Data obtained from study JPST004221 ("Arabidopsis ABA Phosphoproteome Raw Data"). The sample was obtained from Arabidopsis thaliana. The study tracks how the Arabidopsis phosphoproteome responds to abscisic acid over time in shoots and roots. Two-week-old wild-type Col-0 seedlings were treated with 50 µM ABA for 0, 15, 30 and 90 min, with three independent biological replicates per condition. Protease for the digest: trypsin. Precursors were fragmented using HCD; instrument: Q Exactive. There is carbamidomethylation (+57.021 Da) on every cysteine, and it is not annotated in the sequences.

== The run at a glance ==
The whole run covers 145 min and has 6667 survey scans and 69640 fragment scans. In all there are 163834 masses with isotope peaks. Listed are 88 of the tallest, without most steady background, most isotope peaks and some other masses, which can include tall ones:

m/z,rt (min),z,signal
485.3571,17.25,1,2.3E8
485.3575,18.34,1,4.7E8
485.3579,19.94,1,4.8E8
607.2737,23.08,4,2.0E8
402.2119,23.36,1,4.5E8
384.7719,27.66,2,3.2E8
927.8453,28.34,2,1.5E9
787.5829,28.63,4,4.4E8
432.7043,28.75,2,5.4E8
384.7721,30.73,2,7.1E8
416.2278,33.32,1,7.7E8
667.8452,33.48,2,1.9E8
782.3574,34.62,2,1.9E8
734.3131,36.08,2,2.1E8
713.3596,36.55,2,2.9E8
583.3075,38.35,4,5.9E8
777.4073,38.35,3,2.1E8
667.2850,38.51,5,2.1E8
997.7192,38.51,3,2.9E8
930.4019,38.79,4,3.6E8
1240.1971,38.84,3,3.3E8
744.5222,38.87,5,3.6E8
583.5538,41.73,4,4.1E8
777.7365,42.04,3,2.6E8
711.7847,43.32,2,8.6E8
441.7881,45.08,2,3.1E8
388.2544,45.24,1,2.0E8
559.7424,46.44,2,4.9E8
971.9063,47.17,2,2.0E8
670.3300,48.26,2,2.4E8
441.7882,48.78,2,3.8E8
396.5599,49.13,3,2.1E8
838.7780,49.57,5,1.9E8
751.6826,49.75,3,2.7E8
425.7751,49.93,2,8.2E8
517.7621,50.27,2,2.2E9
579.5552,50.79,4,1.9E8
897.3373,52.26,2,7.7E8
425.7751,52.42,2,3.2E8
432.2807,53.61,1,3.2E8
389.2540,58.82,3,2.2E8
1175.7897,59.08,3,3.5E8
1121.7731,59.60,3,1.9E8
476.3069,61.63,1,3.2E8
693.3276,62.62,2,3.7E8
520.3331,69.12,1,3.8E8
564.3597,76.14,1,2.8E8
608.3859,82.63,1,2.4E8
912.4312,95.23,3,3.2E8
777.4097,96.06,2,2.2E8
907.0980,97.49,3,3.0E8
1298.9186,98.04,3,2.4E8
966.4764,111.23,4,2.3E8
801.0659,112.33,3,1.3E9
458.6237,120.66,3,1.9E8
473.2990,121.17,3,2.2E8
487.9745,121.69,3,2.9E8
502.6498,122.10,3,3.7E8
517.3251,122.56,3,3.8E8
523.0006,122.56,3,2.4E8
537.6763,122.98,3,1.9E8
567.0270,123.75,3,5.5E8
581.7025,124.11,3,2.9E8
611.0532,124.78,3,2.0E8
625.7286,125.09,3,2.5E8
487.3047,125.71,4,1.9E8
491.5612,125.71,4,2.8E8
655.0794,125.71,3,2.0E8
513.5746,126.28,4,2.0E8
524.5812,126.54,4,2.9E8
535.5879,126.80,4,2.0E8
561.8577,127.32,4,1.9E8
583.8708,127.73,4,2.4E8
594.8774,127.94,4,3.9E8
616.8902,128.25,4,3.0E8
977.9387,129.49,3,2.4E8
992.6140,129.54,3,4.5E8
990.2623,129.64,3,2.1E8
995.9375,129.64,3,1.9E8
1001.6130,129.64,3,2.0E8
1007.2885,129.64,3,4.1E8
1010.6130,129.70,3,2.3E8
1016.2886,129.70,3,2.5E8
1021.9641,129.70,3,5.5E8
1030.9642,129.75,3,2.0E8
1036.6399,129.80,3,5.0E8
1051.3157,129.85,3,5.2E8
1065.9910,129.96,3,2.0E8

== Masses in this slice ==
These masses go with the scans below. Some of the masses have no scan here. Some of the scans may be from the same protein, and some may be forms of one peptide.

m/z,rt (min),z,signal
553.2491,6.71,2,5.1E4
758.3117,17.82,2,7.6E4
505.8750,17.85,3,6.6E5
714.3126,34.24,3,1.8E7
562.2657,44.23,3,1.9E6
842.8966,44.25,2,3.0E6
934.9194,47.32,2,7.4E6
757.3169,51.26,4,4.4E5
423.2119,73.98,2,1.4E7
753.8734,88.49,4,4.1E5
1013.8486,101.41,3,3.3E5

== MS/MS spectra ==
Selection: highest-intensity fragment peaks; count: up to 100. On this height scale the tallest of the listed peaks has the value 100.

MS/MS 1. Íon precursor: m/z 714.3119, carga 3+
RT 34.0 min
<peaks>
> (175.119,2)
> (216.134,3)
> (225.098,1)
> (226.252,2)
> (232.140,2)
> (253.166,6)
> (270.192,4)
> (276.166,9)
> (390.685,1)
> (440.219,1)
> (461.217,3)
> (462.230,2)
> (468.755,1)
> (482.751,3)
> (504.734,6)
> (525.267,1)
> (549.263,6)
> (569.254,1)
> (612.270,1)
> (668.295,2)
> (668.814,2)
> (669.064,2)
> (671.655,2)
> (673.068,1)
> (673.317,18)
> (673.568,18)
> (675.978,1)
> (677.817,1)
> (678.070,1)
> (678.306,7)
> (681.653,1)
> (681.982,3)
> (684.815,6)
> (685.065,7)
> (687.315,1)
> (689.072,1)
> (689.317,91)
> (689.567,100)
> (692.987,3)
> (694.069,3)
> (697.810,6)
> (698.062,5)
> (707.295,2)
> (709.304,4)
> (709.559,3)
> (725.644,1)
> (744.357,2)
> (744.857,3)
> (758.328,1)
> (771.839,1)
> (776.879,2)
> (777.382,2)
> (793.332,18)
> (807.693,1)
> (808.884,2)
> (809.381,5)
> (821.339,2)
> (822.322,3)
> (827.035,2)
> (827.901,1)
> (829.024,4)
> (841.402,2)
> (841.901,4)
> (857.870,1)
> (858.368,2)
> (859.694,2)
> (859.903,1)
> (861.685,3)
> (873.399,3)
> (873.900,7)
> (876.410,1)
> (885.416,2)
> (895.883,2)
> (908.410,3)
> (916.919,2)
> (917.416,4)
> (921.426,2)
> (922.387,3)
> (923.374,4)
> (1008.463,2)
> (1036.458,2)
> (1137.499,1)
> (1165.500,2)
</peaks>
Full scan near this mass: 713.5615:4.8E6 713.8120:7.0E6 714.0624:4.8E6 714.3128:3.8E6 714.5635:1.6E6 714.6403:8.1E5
Top candidate: HSSDGKS[+79.9663]VVELTNGSSEDGR
Match confidence: fairly high, 85%
Could also be: none found
From: Oligouridylate-binding protein 1A (UBP1A, Q9SYG4)
What each peak is: 175.119 -> y1; 225.098 -> b2; 232.140 -> y2; 390.685 -> b8-H3PO4++; 440.219 -> b9-H3PO4++; 612.270 -> b6; 673.317 -> y13-NH3++; 681.653 -> precursor-H3PO4+++; 707.295 -> y7; 709.304 -> b13-NH3++; 821.339 -> y8; 922.387 -> y9

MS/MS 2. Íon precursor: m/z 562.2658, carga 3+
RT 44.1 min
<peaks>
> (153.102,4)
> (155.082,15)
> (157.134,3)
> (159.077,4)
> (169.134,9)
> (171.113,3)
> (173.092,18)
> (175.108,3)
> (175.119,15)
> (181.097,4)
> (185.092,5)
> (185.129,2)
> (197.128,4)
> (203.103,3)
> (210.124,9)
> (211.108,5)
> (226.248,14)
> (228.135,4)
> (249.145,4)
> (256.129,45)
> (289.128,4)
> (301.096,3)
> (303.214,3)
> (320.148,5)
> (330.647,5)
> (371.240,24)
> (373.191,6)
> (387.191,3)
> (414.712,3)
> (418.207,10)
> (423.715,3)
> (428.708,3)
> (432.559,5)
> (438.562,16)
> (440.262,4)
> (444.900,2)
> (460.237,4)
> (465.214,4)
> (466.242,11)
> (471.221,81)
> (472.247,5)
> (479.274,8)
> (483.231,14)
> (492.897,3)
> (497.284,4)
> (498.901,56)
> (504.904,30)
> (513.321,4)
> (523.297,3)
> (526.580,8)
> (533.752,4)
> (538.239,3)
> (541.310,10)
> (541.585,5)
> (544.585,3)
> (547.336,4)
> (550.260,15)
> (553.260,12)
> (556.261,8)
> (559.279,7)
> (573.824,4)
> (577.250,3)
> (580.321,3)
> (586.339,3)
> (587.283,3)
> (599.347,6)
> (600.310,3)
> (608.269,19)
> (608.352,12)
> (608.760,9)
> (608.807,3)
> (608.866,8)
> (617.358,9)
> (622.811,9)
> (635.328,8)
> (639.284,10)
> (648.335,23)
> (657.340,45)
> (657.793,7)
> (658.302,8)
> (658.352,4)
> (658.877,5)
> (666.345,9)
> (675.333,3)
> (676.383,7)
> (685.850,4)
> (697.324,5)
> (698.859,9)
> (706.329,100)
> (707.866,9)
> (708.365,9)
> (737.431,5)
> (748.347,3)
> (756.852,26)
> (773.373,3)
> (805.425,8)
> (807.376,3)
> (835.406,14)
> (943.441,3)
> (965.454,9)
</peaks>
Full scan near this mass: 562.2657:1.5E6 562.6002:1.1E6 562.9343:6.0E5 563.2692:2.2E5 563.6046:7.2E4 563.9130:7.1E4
Top candidate: ATTPVGRS[+79.9663]PVTS[+79.9663]PVR
Match confidence: high, 98%
Could also be: none found
From: hypothetical protein (At1g67590, A0A654ENF0)
What each peak is: 155.082 -> b2-H2O; 169.134 -> int. PV-CO; 173.092 -> b2; 175.108 -> int. TT-CO; 175.119 -> y1; 185.092 -> int. TT-H2O; 197.128 -> int. PV; 203.103 -> int. TT; 256.129 -> b3-H2O; 320.148 -> y5++; 371.240 -> y3; 418.207 -> y7++; 440.262 -> y4-H3PO4; 465.214 -> b9-H2O++; 471.221 -> y12+++; 504.904 -> y13+++; 538.239 -> y4; 541.310 -> y5-H3PO4; 556.261 -> precursor-H2O+++; 559.279 -> y10-H3PO4++; 577.250 -> int. PVGRS[+79.9663]; 608.269 -> y10++; 639.284 -> y5; 657.340 -> y12-H3PO4++; 697.324 -> y12-H2O++; 706.329 -> y12++; 707.866 -> y13-H3PO4++; 708.365 -> y13-H3PO4++ isotope; 737.431 -> y7-H3PO4; 756.852 -> y13++; 807.376 -> y14++; 835.406 -> y7

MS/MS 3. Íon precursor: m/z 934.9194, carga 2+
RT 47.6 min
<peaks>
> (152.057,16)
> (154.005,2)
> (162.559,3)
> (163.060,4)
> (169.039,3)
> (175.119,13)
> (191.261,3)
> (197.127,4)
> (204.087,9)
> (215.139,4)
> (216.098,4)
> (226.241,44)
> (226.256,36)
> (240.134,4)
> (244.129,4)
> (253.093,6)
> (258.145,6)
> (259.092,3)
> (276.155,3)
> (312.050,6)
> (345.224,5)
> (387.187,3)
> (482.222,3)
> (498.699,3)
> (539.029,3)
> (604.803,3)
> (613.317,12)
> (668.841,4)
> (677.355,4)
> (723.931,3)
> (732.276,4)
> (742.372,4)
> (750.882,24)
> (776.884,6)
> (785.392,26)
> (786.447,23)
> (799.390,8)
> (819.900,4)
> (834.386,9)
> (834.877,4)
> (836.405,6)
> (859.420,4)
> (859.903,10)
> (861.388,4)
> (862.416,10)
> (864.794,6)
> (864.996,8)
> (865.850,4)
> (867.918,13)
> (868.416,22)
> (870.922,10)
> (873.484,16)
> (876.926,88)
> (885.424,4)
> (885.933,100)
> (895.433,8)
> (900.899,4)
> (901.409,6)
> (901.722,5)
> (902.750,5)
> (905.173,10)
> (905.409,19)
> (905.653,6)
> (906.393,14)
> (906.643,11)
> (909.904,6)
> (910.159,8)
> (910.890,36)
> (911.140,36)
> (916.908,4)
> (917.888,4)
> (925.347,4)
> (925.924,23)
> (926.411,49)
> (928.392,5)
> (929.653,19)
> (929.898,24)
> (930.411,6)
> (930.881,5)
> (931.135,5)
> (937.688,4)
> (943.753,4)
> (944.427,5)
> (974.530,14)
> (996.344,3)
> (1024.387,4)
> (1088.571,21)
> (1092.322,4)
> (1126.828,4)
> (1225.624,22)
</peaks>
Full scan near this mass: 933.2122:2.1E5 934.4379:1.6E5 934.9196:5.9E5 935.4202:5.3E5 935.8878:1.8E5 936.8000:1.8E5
Top candidate: NSS[+79.9663]FQHNTSPSSGIGIR
Match confidence: fairly high, 95%
Could also be: none found
From: Proline-rich cell wall protein-like (At5g53330, Q8LG11)
What each peak is: 175.119 -> y1; 240.134 -> int. SGI-H2O; 258.145 -> int. SGI; 345.224 -> y3; 604.803 -> y12-NH3++; 613.317 -> y12++; 668.841 -> y13-NH3++; 677.355 -> y13++; 742.372 -> y14-NH3++; 750.882 -> y14++; 785.392 -> y15-H3PO4++; 786.447 -> y8; 834.386 -> y15++; 873.484 -> y9; 885.933 -> precursor-H3PO4++; 925.924 -> precursor-H2O++; 926.411 -> precursor-NH3++; 974.530 -> y10; 996.344 -> b8; 1088.571 -> y11; 1225.624 -> y12

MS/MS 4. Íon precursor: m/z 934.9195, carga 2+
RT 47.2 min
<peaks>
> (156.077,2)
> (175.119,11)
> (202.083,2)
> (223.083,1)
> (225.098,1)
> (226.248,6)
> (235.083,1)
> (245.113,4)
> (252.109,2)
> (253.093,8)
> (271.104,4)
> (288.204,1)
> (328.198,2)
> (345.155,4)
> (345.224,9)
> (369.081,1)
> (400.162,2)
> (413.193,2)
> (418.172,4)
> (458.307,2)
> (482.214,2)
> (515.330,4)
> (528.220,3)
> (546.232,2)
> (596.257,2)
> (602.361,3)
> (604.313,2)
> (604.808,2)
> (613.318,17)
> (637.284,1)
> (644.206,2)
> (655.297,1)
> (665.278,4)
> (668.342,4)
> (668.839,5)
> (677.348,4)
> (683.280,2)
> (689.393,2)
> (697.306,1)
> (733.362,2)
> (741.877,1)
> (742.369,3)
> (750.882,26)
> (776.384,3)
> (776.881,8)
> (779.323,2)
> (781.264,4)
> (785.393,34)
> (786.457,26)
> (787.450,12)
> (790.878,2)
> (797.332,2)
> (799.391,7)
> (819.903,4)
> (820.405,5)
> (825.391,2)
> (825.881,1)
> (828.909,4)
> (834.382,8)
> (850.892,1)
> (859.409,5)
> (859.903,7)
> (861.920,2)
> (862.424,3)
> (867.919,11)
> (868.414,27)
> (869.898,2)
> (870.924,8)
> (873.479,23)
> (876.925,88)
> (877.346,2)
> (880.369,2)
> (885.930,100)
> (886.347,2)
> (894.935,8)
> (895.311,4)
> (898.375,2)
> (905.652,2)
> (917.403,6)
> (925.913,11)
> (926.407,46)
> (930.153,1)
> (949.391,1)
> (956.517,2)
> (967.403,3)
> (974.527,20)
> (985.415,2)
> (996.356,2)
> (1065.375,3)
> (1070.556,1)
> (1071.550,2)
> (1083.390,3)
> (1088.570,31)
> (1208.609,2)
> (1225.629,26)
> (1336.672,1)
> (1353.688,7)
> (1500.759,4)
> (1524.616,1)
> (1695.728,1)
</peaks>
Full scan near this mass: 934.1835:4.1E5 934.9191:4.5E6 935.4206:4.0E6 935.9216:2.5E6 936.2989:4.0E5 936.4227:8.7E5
The same precursor as scan 3 and at about the same time. Shared peaks include scan 3's y9, y10, y11, y12, y12++, y13++, y14++ and y15++.
Top candidate: NSS[+79.9663]FQHNTSPSSGIGIR
Match confidence: high, 99%
Could also be: none found
From: Proline-rich cell wall protein-like (At5g53330, Q8LG11)
What each peak is: 175.119 -> y1; 202.083 -> b2; 252.109 -> int. HN; 271.104 -> b3-H3PO4; 288.204 -> y2; 328.198 -> y3-NH3; 345.224 -> y3; 369.081 -> b3; 413.193 -> int. FQH; 418.172 -> b4-H3PO4; 458.307 -> y4; 515.330 -> y5; 546.232 -> b5-H3PO4; 602.361 -> y6; 604.313 -> y12-H2O++; 604.808 -> y12-NH3++; 613.318 -> y12++; 644.206 -> b5; 668.342 -> y13-H2O++; 668.839 -> y13-NH3++; 677.348 -> y13++; 689.393 -> y7; 741.877 -> y14-H2O++; 742.369 -> y14-NH3++; 750.882 -> y14++; 781.264 -> b6; 785.393 -> y15-H3PO4++; 797.332 -> b7-H3PO4; 828.909 -> y16-H3PO4++; 834.382 -> y15++; 873.479 -> y9; 885.930 -> precursor-H3PO4++; 895.311 -> b7; 898.375 -> b8-H3PO4; 925.913 -> precursor-H2O++; 926.407 -> precursor-NH3++; 956.517 -> y10-H2O; 974.527 -> y10; 985.415 -> b9-H3PO4; 996.356 -> b8; 1065.375 -> b9-H2O; 1070.556 -> y11-H2O; 1071.550 -> y11-NH3; 1083.390 -> b9; 1088.570 -> y11; 1208.609 -> y12-NH3; 1225.629 -> y12; 1336.672 -> y13-NH3; 1353.688 -> y13; 1500.759 -> y14; 1524.616 -> b14

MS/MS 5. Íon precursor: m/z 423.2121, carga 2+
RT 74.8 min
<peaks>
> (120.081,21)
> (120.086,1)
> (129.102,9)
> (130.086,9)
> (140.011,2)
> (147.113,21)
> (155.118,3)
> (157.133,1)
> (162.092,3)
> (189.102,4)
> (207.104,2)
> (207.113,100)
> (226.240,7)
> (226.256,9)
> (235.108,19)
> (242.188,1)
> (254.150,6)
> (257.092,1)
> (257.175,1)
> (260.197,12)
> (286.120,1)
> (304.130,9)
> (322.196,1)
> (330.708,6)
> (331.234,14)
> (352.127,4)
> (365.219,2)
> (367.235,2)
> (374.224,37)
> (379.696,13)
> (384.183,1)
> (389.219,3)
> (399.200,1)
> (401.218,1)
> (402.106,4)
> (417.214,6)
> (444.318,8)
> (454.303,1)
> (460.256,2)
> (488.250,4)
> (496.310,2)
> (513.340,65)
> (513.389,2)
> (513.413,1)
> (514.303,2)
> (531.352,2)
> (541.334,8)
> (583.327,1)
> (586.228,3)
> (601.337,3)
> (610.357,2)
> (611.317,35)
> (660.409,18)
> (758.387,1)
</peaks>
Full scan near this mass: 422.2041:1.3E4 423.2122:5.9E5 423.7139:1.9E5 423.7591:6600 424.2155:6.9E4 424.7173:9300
Top candidate: SFS[+79.9663]IALK
Match confidence: high, 99%
Could also be: none found
From: Calcium-dependent protein kinase 1 (CPK1, Q06850)
What each peak is: 120.081 -> Imm-F; 129.102 -> y1-H2O; 130.086 -> y1-NH3; 147.113 -> y1; 207.113 -> a2; 235.108 -> b2; 242.188 -> y2-H2O; 257.175 -> y5-H3PO4++; 260.197 -> y2; 304.130 -> b3-H3PO4; 330.708 -> y6-H3PO4++; 331.234 -> y3; 352.127 -> int. S[+79.9663]IA; 374.224 -> precursor-H3PO4++; 379.696 -> y6++; 402.106 -> b3; 417.214 -> b4-H3PO4; 444.318 -> y4; 488.250 -> b5-H3PO4; 513.340 -> y5-H3PO4; 586.228 -> b5; 601.337 -> b6-H3PO4; 611.317 -> y5; 660.409 -> y6-H3PO4; 758.387 -> y6

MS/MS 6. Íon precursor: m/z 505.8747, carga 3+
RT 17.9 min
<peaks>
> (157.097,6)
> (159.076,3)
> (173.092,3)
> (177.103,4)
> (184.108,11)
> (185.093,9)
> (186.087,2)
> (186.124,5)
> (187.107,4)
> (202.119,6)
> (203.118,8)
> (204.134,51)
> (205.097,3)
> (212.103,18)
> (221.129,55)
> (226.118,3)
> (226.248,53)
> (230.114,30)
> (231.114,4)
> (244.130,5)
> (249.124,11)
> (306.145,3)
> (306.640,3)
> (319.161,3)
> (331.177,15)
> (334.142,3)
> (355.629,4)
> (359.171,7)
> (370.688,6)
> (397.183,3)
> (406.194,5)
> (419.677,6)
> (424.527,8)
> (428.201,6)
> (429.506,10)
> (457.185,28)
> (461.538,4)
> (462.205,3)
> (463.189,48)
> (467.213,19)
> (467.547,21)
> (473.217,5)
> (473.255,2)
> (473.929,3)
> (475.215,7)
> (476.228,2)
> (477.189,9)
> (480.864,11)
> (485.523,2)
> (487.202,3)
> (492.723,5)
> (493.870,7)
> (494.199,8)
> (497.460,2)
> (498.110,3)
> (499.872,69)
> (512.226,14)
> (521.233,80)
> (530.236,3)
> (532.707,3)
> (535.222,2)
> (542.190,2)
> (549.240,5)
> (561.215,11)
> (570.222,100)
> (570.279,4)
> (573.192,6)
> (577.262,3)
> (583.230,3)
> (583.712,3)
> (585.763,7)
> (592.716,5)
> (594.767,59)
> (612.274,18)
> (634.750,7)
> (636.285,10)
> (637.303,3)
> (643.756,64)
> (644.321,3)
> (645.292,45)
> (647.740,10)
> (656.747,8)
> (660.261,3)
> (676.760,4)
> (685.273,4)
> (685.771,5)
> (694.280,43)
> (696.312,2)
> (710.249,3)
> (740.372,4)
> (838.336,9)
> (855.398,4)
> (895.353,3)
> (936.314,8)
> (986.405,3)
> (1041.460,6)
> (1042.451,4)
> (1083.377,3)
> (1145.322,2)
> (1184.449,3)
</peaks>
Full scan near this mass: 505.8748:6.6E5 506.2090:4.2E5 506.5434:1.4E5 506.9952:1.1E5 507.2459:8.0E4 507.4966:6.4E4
Top candidate: GATFGEDKHS[+79.9663]SDGK
Match confidence: high, 98%
Could also be: none found
From: Oligouridylate-binding protein 1A (UBP1A, Q9SYG4)
What each peak is: 173.092 -> int. AT; 177.103 -> int. FG-CO; 186.124 -> y2-H2O; 187.107 -> y2-NH3; 202.119 -> a3; 204.134 -> y2; 205.097 -> int. FG; 212.103 -> b3-H2O; 221.129 -> int. TF-CO; 230.114 -> b3; 231.114 -> int. TF-H2O; 244.130 -> int. DK; 249.124 -> int. TF; 306.145 -> int. TFG; 306.640 -> y6-H3PO4++; 319.161 -> y3; 334.142 -> int. FGE; 355.629 -> y6++; 359.171 -> b4-H2O; 370.688 -> y7-H3PO4++; 406.194 -> y4; 419.677 -> y7++; 428.201 -> y8-H3PO4++; 429.506 -> y11+++; 463.189 -> y12+++; 473.217 -> precursor-H3PO4+++; 475.215 -> y5-H3PO4; 477.189 -> y8++; 492.723 -> y9-H3PO4++; 499.872 -> precursor-H2O+++; 521.233 -> y10-H3PO4++; 532.707 -> y9-H2O++; 561.215 -> y10-H2O++; 570.222 -> y10++; 573.192 -> y5; 594.767 -> y11-H3PO4++; 612.274 -> y6-H3PO4; 634.750 -> y11-H2O++; 643.756 -> y11++; 645.292 -> y12-H3PO4++; 647.740 -> b12-H2O++; 656.747 -> b12++; 660.261 -> b7-H2O; 685.273 -> y12-H2O++; 685.771 -> y12-NH3++; 694.280 -> y12++; 710.249 -> y6; 740.372 -> y7-H3PO4; 855.398 -> y8-H3PO4; 1041.460 -> y10-H3PO4

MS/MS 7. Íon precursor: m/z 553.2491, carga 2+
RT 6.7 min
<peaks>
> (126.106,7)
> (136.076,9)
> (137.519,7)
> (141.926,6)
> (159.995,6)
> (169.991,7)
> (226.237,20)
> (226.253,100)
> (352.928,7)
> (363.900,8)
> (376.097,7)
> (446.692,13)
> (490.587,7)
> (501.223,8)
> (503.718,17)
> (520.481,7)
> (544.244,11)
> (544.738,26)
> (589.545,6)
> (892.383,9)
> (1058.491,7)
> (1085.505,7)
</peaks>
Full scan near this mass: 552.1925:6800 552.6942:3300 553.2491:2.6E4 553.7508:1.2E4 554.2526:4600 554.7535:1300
Top candidate: no peptide assigned

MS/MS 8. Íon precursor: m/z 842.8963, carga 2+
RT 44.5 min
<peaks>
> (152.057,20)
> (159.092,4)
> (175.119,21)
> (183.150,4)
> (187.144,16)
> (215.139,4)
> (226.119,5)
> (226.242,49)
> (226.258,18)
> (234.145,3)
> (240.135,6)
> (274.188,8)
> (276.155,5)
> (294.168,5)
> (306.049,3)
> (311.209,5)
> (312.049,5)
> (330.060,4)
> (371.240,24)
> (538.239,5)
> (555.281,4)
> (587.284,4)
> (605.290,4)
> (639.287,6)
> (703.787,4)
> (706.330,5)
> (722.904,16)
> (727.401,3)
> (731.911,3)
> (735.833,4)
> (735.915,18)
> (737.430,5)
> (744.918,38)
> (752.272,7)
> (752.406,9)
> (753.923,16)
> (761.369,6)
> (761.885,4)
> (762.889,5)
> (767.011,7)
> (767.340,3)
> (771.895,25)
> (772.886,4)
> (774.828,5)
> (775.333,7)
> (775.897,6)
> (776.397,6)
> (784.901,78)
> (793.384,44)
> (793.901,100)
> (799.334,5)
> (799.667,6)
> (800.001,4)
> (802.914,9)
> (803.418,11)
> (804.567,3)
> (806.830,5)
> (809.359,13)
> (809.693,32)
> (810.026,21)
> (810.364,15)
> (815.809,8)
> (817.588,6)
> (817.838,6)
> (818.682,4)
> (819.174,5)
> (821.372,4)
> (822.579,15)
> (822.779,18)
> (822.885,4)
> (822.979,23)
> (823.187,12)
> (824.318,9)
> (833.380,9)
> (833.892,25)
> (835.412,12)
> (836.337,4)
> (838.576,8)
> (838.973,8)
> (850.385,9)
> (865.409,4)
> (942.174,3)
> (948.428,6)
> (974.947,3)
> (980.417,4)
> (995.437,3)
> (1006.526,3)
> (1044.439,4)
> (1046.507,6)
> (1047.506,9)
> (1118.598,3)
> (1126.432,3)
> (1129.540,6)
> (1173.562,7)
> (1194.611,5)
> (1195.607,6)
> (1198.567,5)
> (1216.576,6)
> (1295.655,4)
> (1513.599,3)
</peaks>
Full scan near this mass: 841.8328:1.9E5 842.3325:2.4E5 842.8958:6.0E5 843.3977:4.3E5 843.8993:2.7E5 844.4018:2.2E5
Same neutral mass as scan 2, at another charge and at about the same time. Recurring here: scan 2's y1, y3, y4, y5, y7 and y12++.
Top candidate: ATTPVGRS[+79.9663]PVTS[+79.9663]PVR
Match confidence: fairly high, 90%
Could also be: none found
From: hypothetical protein (At1g67590, A0A654ENF0)
What each peak is: 175.119 -> y1; 274.188 -> y2; 371.240 -> y3; 538.239 -> y4; 639.287 -> y5; 706.330 -> y12++; 737.430 -> y7-H3PO4; 752.406 -> b8-H3PO4; 793.901 -> precursor-H3PO4++; 833.892 -> precursor-H2O++; 835.412 -> y7; 850.385 -> b8; 1046.507 -> b10; 1129.540 -> b11-H2O; 1216.576 -> b12-H3PO4

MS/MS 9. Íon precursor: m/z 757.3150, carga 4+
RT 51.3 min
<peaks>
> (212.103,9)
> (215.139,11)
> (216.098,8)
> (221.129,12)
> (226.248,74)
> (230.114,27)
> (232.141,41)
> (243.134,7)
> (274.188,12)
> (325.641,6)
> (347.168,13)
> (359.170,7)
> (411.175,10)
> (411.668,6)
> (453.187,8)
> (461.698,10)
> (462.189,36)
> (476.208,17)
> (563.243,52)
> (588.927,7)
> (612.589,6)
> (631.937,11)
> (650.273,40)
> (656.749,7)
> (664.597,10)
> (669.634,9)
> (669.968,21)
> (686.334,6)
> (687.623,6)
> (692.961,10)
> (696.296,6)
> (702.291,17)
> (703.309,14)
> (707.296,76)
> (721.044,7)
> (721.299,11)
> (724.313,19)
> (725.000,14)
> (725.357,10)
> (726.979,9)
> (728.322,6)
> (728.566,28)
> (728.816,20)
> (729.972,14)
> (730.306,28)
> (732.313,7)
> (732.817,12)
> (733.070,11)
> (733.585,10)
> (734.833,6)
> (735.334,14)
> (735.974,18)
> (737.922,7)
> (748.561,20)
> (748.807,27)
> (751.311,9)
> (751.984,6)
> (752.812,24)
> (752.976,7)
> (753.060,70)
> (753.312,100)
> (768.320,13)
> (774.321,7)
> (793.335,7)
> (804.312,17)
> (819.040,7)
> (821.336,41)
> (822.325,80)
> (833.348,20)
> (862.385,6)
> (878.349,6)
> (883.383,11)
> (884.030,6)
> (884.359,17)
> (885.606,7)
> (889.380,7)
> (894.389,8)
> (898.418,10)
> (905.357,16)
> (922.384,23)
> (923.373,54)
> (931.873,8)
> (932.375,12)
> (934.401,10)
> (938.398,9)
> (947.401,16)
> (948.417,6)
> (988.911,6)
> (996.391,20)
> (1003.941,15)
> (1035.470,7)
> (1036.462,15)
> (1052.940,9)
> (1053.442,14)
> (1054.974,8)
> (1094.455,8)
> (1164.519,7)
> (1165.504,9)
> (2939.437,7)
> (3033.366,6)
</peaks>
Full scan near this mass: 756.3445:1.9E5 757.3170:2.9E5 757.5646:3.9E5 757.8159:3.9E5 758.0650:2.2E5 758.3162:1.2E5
Top candidate: GATFGEDKHS[+79.9663]SDGKS[+79.9663]VVELTNGSSEDGR
Match confidence: low, 45%
Could also be: GATFGEDKHSS[+79.9663]DGKS[+79.9663]VVELTNGSSEDGR - very low, 30%; GATFGEDKHS[+79.9663]S[+79.9663]DGKSVVELTNGSSEDGR - very low, 20%
From: Oligouridylate-binding protein 1A (UBP1A, Q9SYG4)
What each peak is under the best match: 212.103 -> b3-H2O; 215.139 -> int. LT; 216.098 -> int. TN; 230.114 -> b3; 232.141 -> y2; 243.134 -> int. EL; 325.641 -> y6++; 347.168 -> y3; 359.170 -> b4-H2O; 411.175 -> y8++; 453.187 -> y9-NH3++; 461.698 -> y9++; 476.208 -> y4; 563.243 -> b6; 650.273 -> y6; 656.749 -> b12++; 664.597 -> b18+++; 702.291 -> b19+++; 707.296 -> y7; 732.817 -> precursor-H3PO4++++; 733.070 -> precursor-H3PO4++++ isotope; 735.974 -> b20+++; 752.812 -> precursor-H2O++++; 753.060 -> precursor-NH3++++; 753.312 -> precursor-NH3++++ isotope; 804.312 -> y8-NH3; 821.336 -> y8; 833.348 -> b16-H3PO4++; 884.030 -> y24+++; 884.359 -> y24+++ isotope; 905.357 -> y9-NH3; 922.384 -> y9; 931.873 -> b17++; 932.375 -> b26+++; 947.401 -> b18-H3PO4++; 996.391 -> b18++; 1003.941 -> b19-H3PO4++; 1035.470 -> y10; 1052.940 -> b19++; 1053.442 -> b19++ isotope; 1094.455 -> b20-H2O++; 1164.519 -> y11

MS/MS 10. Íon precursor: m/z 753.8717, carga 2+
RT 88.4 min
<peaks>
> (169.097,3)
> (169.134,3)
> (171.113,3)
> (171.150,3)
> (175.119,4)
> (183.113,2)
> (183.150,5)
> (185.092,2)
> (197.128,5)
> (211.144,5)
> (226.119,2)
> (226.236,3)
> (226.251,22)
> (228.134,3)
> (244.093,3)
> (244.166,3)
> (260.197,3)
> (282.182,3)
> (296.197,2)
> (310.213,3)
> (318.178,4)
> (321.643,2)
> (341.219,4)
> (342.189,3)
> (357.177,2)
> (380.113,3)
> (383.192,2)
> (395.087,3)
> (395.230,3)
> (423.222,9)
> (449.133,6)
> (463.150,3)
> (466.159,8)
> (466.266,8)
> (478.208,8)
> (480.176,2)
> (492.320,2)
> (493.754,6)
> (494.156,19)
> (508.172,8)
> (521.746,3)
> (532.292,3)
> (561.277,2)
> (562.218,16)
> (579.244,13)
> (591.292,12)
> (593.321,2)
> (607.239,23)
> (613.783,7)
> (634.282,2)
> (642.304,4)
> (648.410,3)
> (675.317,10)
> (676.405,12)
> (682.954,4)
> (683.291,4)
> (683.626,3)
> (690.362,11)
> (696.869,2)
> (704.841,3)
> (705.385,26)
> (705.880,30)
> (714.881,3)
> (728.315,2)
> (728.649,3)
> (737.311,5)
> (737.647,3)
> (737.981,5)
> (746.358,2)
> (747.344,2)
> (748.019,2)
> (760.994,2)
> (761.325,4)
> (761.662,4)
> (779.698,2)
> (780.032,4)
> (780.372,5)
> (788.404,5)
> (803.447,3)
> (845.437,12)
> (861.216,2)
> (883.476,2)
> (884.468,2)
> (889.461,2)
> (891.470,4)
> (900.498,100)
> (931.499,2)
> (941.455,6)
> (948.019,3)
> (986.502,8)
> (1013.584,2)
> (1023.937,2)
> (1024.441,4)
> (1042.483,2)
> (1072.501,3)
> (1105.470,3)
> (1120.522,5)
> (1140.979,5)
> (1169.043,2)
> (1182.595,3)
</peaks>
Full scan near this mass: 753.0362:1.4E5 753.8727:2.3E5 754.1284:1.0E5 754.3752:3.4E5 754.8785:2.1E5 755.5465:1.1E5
Top candidate: unassigned

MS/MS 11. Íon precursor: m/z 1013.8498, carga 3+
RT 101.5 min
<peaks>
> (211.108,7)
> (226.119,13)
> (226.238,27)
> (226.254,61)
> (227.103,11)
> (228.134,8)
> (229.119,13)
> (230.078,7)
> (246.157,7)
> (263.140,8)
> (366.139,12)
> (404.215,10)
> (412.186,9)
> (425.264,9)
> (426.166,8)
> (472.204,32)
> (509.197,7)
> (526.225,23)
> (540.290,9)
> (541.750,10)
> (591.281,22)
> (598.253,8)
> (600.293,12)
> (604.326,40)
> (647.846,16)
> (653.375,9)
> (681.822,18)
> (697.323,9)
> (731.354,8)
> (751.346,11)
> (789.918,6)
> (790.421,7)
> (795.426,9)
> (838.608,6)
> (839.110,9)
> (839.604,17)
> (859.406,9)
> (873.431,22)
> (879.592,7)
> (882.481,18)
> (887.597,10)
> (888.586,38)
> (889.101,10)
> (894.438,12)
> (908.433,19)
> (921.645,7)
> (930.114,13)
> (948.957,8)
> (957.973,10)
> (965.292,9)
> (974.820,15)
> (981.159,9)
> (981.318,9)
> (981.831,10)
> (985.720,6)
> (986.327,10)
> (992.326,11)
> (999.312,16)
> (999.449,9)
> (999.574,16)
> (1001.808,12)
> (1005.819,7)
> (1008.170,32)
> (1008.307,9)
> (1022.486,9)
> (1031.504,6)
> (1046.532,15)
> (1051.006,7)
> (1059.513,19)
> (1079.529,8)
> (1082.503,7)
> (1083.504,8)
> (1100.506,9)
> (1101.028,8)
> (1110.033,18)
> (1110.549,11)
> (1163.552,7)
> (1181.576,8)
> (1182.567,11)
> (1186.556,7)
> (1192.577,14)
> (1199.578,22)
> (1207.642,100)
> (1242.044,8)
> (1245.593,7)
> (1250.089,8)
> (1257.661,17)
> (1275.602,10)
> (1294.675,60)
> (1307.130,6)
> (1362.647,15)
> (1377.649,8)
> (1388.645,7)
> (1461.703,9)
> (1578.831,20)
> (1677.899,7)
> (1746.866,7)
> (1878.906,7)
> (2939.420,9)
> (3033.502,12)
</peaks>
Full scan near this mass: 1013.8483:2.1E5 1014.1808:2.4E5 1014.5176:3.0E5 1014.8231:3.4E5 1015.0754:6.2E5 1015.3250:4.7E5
Top candidate: APENNPQFTTVYVGNLSPEVTQLDLHR
Match confidence: fairly high, 95%
Could also be: none found
From: Oligouridylate-binding protein 1A (UBP1A, Q9SYG4)
What each peak is: 412.186 -> b4; 425.264 -> y3; 509.197 -> b5-NH3; 526.225 -> b5; 540.290 -> y4; 604.326 -> y10++; 647.846 -> y11++; 653.375 -> y5; 751.346 -> b7; 789.918 -> y14++; 790.421 -> y14++ isotope; 882.481 -> y7; 999.449 -> b9; 1008.170 -> precursor-NH3+++; 1082.503 -> b10-H2O; 1083.504 -> b10-H2O isotope; 1100.506 -> b10; 1181.576 -> b11-H2O; 1199.578 -> b11; 1207.642 -> y10; 1257.661 -> y22++; 1294.675 -> y11; 1362.647 -> b12; 1461.703 -> b13; 1578.831 -> y14; 1677.899 -> y15

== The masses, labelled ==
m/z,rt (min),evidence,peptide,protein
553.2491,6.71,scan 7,unassigned,-
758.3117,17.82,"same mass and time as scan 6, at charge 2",GATFGEDKHS[+79.9663]SDGK,UBP1A
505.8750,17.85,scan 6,GATFGEDKHS[+79.9663]SDGK,UBP1A
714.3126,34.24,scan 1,HSSDGKS[+79.9663]VVELTNGSSEDGR,UBP1A
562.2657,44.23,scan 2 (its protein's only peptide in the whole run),ATTPVGRS[+79.9663]PVTS[+79.9663]PVR,hypothetical protein (A0A654ENF0) (rests on one peptide)
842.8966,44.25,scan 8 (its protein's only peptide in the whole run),ATTPVGRS[+79.9663]PVTS[+79.9663]PVR,hypothetical protein (A0A654ENF0) (rests on one peptide)
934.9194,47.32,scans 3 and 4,NSS[+79.9663]FQHNTSPSSGIGIR,Proline-rich cell wall protein-like (Q8LG11)
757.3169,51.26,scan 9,GATFGEDKHS[+79.9663]SDGKS[+79.9663]VVELTNGSSEDGR (site uncertain),UBP1A
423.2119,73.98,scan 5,SFS[+79.9663]IALK,CPK1
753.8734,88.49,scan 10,unassigned,-
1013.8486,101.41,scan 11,APENNPQFTTVYVGNLSPEVTQLDLHR,UBP1A

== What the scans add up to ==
- Scans 1, 6, 9 and 11: 4 peptides of Oligouridylate-binding protein 1A (UBP1A, Q9SYG4). These scans cover residues 227-254 and 261-287 of its 426 residues.